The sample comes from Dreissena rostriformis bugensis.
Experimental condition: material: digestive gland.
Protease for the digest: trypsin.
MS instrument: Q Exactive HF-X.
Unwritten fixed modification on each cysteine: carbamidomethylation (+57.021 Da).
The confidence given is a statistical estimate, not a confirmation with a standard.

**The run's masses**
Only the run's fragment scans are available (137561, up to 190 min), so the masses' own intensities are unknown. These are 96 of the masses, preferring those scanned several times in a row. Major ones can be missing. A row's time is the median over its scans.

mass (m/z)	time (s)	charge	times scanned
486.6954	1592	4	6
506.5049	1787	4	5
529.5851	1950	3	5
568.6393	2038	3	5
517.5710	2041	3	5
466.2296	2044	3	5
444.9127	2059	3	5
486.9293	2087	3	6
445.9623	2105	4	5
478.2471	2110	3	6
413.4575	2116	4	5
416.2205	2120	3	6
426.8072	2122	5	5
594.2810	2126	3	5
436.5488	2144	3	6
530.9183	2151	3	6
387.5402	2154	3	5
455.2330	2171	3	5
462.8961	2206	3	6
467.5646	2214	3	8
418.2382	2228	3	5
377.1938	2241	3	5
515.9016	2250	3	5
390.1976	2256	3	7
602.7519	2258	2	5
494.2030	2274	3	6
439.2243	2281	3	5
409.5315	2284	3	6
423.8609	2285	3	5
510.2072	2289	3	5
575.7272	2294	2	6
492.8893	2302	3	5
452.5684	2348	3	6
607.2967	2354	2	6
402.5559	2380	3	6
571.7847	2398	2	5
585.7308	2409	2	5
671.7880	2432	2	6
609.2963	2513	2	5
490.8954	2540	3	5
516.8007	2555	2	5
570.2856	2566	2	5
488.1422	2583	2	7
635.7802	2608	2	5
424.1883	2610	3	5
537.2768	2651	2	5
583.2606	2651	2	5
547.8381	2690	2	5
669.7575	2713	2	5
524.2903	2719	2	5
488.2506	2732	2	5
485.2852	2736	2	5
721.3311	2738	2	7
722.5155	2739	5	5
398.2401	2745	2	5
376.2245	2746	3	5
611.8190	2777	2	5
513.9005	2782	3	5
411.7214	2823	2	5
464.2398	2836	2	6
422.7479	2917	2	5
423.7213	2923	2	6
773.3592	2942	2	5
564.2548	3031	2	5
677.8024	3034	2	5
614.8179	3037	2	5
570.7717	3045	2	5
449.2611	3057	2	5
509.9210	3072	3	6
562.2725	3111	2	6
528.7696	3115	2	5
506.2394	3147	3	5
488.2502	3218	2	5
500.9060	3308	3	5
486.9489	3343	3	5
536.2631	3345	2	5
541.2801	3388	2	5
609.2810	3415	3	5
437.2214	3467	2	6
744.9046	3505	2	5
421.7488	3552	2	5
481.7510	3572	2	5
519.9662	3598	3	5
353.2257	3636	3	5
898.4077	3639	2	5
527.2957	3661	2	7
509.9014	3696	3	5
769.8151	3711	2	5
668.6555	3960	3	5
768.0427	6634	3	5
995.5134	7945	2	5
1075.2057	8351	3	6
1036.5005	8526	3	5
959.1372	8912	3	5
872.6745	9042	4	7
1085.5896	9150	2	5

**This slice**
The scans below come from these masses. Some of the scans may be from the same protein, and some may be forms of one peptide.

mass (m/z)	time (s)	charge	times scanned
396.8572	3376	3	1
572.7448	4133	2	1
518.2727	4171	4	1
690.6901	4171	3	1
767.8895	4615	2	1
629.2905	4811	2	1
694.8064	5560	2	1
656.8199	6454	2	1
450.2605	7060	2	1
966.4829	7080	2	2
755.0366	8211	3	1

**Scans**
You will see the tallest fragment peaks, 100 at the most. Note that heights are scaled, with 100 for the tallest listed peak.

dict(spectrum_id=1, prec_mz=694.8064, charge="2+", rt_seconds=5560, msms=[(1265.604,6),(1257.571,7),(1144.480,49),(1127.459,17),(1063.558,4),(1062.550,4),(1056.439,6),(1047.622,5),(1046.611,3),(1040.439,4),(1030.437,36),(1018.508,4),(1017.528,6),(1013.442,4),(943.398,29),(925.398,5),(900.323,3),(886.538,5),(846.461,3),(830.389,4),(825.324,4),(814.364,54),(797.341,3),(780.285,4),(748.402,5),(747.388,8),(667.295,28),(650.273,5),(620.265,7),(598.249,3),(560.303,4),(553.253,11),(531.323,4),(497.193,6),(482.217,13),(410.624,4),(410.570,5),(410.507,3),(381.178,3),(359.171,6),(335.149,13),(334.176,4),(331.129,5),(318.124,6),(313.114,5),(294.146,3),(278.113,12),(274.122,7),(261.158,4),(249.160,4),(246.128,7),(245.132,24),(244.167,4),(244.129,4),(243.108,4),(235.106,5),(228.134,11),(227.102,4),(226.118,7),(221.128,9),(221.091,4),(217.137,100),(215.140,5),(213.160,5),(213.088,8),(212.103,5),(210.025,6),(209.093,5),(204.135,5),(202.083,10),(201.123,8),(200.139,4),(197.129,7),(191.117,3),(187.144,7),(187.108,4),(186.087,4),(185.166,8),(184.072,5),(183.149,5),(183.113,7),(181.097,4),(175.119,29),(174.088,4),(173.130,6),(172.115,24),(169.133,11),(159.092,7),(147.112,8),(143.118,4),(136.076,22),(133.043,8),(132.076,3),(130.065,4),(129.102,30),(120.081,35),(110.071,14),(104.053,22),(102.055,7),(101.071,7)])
Ranked matches: {"MLNSEFNAFCR": "very strong"}
From: GST C-terminal domain-containing protein (DPMN_078483, A0A9D3YMB9, Dreissena polymorpha)
Peaks accounted for:
175.119,y1+
335.149,y2+
482.217,y3+
553.253,y4+
667.295,y5+
814.364,y6+
943.398,y7+
1030.437,y8+
1144.480,y9+
1257.571,y10+
245.132,b2+
359.171,b3+
318.124,y2-NH3+
650.273,y5-NH3+
797.341,y6-NH3+
925.398,y7-H2O+
1127.459,y9-NH3+
217.137,a2+
174.088,int(NS-CO)
184.072,int(NS-H2O)
186.087,int(NA)
200.139,int(LN-CO)
202.083,int(NS)
228.134,int(LN)
102.055,imm E
104.053,imm M
120.081,imm F
133.043,imm C(cam)

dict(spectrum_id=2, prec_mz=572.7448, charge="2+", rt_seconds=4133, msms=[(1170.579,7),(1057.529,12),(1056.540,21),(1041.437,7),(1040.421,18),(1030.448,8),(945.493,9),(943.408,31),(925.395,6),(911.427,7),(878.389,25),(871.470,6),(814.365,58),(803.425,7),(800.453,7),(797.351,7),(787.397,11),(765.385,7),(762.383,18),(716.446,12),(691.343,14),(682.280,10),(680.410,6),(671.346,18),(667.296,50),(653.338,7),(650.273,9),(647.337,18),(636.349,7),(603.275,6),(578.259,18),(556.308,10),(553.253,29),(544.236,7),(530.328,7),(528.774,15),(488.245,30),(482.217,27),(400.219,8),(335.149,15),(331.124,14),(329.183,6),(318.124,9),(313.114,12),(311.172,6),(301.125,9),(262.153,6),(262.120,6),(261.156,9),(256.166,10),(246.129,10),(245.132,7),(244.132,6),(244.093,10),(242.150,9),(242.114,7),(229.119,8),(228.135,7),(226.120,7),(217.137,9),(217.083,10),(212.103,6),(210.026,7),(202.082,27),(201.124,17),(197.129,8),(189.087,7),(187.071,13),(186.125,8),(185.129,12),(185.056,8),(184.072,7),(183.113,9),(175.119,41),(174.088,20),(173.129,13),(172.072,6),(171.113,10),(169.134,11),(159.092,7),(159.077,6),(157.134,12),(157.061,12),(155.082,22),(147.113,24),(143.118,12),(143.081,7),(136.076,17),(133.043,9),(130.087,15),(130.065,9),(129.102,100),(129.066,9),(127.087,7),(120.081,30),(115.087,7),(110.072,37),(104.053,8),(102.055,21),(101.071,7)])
Against scan 1, this peptide measures about 244.12 Da lighter. Recurring here: scan 1's y1+, y2+, y3+, y4+, y5+, y6+, y7+ and y8+.
Ranked matches: {"NSEFNAFCR": "very strong"}
From: GST C-terminal domain-containing protein (DPMN_078483, A0A9D3YMB9, Dreissena polymorpha)
Peaks accounted for:
175.119,y1+
335.149,y2+
482.217,y3+
553.253,y4+
667.296,y5+
814.365,y6+
943.408,y7+
1030.448,y8+
202.082,b2+
331.124,b3+
318.124,y2-NH3+
650.273,y5-NH3+
925.395,y7-H2O+
184.072,b2-H2O+
185.056,b2-NH3+
313.114,b3-H2O+
174.088,a2+
102.055,imm E
120.081,imm F
133.043,imm C(cam)

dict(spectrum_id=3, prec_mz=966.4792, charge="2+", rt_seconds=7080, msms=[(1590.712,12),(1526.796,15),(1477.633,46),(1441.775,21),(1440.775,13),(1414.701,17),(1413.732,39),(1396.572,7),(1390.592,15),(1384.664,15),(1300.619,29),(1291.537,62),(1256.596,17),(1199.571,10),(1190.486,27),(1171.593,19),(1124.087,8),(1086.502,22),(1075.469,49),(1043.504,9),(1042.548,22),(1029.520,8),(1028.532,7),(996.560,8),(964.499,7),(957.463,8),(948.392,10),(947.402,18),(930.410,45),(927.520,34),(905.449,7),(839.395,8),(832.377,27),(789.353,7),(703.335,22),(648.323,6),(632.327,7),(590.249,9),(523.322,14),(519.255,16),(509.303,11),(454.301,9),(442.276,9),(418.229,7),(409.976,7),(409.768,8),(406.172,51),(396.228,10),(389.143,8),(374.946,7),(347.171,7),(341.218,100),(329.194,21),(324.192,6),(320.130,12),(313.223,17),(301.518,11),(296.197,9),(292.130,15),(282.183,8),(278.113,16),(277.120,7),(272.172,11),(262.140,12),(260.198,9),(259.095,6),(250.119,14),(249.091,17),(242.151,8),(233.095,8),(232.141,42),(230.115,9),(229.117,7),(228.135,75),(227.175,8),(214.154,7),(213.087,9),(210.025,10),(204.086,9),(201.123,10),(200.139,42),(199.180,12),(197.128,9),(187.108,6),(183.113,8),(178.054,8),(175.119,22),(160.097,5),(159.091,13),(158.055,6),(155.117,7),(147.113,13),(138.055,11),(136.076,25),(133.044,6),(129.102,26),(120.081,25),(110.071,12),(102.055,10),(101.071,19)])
Ranked matches: {"NYQILEEDGSLVEIGPR": "strong"}
From: Ribosome biogenesis protein BRX1 homolog (DPMN_091572, A0A9D4L2C0, Dreissena polymorpha)
Peaks accounted for:
175.119,y1+
272.172,y2+
329.194,y3+
442.276,y4+
927.520,y9+
1042.548,y10+
1171.593,y11+
1300.619,y12+
1413.732,y13+
1526.796,y14+
278.113,b2+
406.172,b3+
519.255,b4+
389.143,b3-NH3+
250.119,a2+
101.071,imm Q
102.055,imm E
136.076,imm Y
Probably mixed in: NLLLSVTDGADELDENGR [z=2] - b2+ 228.135, y2+ 232.141, b3+ 341.218, b4+ 454.301, y5+ 590.249, y6+ 703.335, y7+ 832.377, y8+ 947.402, y10+ 1075.469, y11+ 1190.486, y12+ 1291.537, y14+ 1477.633, y15+ 1590.712

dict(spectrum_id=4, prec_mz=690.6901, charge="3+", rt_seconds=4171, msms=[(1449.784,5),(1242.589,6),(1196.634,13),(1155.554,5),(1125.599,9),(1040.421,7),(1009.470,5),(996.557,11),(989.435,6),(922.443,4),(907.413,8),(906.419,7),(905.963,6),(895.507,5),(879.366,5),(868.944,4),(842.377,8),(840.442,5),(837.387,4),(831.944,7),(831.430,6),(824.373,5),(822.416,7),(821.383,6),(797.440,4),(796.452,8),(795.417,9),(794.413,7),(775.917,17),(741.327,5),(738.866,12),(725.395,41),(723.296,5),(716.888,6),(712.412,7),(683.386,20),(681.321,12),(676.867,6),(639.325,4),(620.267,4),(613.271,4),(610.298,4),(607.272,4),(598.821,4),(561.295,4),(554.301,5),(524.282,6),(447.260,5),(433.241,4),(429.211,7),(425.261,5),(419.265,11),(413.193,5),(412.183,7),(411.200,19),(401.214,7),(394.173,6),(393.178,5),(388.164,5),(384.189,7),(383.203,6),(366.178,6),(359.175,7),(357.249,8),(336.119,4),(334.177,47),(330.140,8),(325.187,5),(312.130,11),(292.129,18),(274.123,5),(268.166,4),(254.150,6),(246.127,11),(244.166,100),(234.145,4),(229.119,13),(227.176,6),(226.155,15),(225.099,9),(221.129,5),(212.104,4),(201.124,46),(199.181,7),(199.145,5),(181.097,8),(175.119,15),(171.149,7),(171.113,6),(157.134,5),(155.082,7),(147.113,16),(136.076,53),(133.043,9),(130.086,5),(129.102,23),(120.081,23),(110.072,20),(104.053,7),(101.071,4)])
Ranked matches: no peptide assigned

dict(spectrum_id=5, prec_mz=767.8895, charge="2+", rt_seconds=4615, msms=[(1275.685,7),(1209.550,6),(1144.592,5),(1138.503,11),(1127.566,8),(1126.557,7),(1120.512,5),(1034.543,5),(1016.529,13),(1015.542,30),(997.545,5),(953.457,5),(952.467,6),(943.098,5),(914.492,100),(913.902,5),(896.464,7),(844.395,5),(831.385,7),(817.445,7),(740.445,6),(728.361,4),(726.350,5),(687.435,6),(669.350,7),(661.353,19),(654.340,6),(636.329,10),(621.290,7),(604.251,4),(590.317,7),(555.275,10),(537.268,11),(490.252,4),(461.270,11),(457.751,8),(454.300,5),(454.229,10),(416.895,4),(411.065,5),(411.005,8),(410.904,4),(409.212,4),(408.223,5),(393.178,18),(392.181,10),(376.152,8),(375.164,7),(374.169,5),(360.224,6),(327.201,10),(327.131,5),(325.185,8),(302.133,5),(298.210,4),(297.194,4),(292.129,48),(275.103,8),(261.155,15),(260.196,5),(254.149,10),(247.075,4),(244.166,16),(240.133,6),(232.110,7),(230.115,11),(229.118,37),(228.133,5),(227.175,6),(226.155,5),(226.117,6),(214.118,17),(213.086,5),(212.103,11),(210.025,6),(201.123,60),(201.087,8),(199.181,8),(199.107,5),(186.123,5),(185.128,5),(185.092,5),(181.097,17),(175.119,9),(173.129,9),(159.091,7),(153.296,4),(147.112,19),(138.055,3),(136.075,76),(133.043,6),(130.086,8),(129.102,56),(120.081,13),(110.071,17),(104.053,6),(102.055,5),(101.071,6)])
Ranked matches: no confident match

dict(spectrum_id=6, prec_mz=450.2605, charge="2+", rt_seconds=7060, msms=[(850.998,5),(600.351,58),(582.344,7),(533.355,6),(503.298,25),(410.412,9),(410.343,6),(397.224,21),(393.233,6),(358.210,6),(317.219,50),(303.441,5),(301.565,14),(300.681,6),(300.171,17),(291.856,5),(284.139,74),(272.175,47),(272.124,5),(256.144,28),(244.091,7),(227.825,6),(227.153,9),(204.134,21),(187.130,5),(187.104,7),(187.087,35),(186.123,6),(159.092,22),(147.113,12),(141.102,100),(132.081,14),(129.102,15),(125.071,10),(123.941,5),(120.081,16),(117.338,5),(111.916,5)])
Ranked matches: unidentified

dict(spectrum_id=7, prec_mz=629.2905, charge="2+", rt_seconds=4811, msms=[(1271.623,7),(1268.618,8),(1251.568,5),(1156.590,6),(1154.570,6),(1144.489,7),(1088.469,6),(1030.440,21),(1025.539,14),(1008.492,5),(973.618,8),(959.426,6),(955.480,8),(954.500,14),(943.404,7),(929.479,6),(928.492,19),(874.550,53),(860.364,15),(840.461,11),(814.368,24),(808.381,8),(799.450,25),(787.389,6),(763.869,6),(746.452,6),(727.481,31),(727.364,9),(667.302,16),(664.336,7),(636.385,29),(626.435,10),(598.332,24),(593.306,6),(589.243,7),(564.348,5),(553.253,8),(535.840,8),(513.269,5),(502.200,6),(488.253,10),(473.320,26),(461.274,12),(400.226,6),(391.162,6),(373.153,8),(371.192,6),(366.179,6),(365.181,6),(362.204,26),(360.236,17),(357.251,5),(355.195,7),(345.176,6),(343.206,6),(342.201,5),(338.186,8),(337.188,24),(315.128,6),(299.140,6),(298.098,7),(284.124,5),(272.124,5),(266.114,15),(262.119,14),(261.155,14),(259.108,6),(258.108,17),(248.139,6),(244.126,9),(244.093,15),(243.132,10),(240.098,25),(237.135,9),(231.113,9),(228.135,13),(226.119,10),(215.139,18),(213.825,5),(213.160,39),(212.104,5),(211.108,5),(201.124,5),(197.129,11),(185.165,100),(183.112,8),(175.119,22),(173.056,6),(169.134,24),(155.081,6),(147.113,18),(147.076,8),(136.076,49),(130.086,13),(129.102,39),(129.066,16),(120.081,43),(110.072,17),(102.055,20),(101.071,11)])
Relative to scan 2, this peptide measures about 113.09 Da heavier. The peaks in common include that scan's y1+, y4+, y5+, y6+, y7+ and y8+.
Ranked matches: {"LNSEFNAFCR": "strong"}
From: GST C-terminal domain-containing protein (DPMN_078483, A0A9D3YMB9, Dreissena polymorpha)
Peaks accounted for:
175.119,y1+
553.253,y4+
667.302,y5+
814.368,y6+
943.404,y7+
1030.440,y8+
1144.489,y9+
228.135,b2+
211.108,b2-NH3+
102.055,imm E
120.081,imm F

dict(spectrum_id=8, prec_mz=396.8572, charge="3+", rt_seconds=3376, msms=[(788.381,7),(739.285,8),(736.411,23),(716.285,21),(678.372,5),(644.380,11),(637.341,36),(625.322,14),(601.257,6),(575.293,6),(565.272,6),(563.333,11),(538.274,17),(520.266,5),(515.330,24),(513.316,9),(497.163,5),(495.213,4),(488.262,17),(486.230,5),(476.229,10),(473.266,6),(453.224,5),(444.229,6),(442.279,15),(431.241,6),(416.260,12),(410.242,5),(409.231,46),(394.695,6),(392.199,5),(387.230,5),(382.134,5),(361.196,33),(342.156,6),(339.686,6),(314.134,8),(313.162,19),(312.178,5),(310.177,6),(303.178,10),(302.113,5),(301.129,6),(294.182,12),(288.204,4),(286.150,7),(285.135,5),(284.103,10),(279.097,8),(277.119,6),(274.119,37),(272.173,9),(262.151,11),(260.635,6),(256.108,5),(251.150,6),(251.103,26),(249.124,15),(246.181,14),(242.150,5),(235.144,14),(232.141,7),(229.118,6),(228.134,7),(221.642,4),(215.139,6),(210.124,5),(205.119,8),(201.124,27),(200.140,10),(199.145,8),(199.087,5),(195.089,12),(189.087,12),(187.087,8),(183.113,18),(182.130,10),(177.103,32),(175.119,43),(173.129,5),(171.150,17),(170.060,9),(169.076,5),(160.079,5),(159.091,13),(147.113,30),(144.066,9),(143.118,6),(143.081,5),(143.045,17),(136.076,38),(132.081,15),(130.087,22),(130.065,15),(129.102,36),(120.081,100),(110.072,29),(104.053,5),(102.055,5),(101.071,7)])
Ranked matches: {"DWVYHGHFK": "very strong"}
From: GST C-terminal domain-containing protein (DPMN_078483, A0A9D3YMB9, Dreissena polymorpha)
Peaks accounted for:
147.113,y1+
294.182,y2+
431.241,y3+
488.262,y4+
625.322,y5+
313.162,y5++
788.381,y6+
394.695,y6++
444.229,y7++
302.113,b2+
129.102,y1-H2O+
130.087,y1-NH3+
284.103,b2-H2O+
274.119,a2+
342.156,int(GHF)
495.213,int(YHGH)
110.072,imm H
120.081,imm F
136.076,imm Y
159.091,imm W

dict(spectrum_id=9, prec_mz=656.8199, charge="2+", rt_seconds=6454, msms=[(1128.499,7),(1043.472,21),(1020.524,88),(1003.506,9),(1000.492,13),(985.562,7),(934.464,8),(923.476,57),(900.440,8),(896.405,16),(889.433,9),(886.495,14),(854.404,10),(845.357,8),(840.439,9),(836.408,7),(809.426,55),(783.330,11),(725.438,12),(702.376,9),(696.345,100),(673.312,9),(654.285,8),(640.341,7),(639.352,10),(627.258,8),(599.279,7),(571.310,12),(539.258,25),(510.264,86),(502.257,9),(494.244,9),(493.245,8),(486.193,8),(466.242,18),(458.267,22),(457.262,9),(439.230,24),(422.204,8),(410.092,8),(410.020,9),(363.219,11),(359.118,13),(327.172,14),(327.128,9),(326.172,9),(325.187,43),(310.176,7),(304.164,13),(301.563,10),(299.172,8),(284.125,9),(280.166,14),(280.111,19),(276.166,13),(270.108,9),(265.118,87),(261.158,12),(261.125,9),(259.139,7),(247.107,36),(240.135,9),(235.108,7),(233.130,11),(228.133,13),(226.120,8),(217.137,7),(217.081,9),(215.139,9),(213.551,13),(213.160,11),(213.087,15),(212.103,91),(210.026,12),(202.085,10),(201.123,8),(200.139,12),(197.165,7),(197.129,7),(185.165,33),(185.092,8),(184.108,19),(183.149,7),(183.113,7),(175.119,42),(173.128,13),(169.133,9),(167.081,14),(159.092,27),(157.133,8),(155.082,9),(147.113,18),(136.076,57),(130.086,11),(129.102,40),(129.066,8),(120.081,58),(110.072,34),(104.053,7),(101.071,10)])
Ranked matches: {"EYPNLWAYTR": "very strong"}
From: GST C-terminal domain-containing protein (DPMN_078483, A0A9D3YMB9, Dreissena polymorpha)
Peaks accounted for:
175.119,y1+
276.166,y2+
439.230,y3+
510.264,y4+
696.345,y5+
809.426,y6+
923.476,y7+
1020.524,y8+
259.139,y2-NH3+
422.204,y3-NH3+
493.245,y4-NH3+
1003.506,y8-NH3+
502.257,y8-NH3++
486.193,b4-H2O+
599.279,b5-H2O+
265.118,a2+
325.187,int(PNL)
136.076,imm Y
159.092,imm W

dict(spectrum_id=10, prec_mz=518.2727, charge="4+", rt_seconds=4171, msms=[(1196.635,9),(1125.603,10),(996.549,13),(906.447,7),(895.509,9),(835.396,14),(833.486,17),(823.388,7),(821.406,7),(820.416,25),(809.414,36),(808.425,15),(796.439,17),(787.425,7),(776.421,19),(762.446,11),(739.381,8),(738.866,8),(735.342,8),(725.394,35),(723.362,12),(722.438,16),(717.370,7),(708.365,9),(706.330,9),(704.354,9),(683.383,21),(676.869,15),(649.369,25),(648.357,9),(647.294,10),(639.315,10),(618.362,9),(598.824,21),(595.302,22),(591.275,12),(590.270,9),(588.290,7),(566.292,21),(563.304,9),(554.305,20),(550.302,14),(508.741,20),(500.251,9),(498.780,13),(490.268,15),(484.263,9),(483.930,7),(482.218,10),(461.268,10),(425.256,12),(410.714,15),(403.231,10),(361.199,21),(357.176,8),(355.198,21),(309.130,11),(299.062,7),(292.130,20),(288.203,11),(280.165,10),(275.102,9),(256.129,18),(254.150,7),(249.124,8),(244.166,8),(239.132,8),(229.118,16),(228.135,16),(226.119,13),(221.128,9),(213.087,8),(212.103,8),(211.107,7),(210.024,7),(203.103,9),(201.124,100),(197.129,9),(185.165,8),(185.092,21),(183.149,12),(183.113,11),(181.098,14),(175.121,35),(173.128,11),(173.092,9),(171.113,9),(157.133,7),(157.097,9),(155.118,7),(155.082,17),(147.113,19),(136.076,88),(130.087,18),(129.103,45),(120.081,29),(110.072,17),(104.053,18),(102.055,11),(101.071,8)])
Ranked matches: no reliable match

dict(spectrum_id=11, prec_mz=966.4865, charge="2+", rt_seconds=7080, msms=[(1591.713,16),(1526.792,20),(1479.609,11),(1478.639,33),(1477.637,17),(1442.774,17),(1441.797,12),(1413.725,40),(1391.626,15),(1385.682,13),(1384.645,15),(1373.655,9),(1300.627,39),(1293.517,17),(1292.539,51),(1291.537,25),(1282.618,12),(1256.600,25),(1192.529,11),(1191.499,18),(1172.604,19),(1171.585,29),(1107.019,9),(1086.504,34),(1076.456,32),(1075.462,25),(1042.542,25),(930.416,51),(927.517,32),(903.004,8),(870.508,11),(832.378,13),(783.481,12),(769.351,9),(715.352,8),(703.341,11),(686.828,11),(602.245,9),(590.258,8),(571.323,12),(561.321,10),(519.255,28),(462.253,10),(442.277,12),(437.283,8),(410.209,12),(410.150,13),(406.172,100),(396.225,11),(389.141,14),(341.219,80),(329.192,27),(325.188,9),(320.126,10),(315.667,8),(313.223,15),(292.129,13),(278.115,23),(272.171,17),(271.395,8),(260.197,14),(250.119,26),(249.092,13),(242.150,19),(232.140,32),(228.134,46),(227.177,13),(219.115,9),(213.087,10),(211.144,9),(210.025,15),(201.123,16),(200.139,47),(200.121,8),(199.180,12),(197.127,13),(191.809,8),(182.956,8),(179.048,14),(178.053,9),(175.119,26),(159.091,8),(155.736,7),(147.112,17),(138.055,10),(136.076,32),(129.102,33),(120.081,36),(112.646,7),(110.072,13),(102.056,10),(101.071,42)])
Same precursor as scan 3 and at about the same time. Shared peaks include that scan's y3+, y4+, y9+, y10+, y11+, y12+, y13+ and y14+.
Ranked matches: {"NYQILEEDGSLVEIGPR": "very strong"}
From: Ribosome biogenesis protein BRX1 homolog (DPMN_091572, A0A9D4L2C0, Dreissena polymorpha)
Peaks accounted for:
175.119,y1+
272.171,y2+
329.192,y3+
442.277,y4+
571.323,y5+
783.481,y7+
870.508,y8+
927.517,y9+
1042.542,y10+
1171.585,y11+
1300.627,y12+
1413.725,y13+
1526.792,y14+
278.115,b2+
406.172,b3+
519.255,b4+
1282.618,y12-H2O+
389.141,b3-NH3+
250.119,a2+
101.071,imm Q
102.056,imm E
136.076,imm Y
Probably mixed in: NLLLSVTDGADELDENGR [z=2] - b2+ 228.134, y2+ 232.140, b3+ 341.219, y6+ 703.341, y7+ 832.378, y10+ 1075.462, y12+ 1291.537, y14+ 1477.637

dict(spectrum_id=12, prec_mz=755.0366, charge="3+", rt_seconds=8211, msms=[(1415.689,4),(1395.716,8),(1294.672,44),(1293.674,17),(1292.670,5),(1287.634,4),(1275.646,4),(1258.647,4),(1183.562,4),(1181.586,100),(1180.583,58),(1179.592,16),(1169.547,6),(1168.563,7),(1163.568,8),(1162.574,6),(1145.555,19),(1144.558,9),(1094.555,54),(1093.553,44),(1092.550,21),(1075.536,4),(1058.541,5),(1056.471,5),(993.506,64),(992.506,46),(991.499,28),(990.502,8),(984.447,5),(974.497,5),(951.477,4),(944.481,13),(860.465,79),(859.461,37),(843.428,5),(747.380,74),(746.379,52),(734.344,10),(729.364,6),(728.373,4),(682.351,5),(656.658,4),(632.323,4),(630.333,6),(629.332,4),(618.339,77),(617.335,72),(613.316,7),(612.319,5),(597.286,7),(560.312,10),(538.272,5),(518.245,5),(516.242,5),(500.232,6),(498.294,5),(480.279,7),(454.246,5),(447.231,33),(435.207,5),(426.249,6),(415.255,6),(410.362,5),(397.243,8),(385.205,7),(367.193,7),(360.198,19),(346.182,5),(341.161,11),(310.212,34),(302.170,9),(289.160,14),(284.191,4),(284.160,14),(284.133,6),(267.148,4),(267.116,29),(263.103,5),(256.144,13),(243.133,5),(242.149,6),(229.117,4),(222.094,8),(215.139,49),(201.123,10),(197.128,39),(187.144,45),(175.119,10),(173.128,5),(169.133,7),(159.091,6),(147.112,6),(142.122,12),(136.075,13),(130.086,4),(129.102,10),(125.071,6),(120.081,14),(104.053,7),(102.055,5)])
Ranked matches: {"MYPWGIVEVENPLHSDFTK picked at isotope +1": "moderate"}
From: Septin-type G domain-containing protein (DPMN_012433, A0A9D4N5Z4, Dreissena polymorpha), if the peptide is right
Peaks accounted for:
147.112,y1+
597.286,y5+
734.344,y6+
944.481,y8+
1075.536,b9+
129.102,y1-H2O+
130.086,y1-NH3+
1169.547,y10-H2O+
267.116,a2+
102.055,imm E
104.053,imm M
120.081,imm F
136.075,imm Y
159.091,imm W

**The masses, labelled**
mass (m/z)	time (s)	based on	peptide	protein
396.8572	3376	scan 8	DWVYHGHFK	GST C-terminal domain-containing protein (A0A9D3YMB9)
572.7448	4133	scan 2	NSEFNAFCR	GST C-terminal domain-containing protein (A0A9D3YMB9)
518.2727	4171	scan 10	no label	-
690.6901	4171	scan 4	no label	-
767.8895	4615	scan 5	no label	-
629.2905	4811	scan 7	LNSEFNAFCR	GST C-terminal domain-containing protein (A0A9D3YMB9)
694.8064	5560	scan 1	MLNSEFNAFCR	GST C-terminal domain-containing protein (A0A9D3YMB9)
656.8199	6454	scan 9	EYPNLWAYTR	GST C-terminal domain-containing protein (A0A9D3YMB9)
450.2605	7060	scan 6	no label	-
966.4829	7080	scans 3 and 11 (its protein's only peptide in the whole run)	NYQILEEDGSLVEIGPR	Ribosome biogenesis protein BRX1 homolog (A0A9D4L2C0) (rests on one peptide)
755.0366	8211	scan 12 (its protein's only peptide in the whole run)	MYPWGIVEVENPLHSDFTK picked at isotope +1 (uncertain)	Septin-type G domain-containing protein (A0A9D4N5Z4), if the peptide is right (rests on one peptide)

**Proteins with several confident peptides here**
- Scans 1, 2, 7, 8 and 9: 5 peptides of GST C-terminal domain-containing protein (DPMN_078483, A0A9D3YMB9, Dreissena polymorpha). These scans cover residues 141-151, 240-248 and 256-265 of its 327 residues.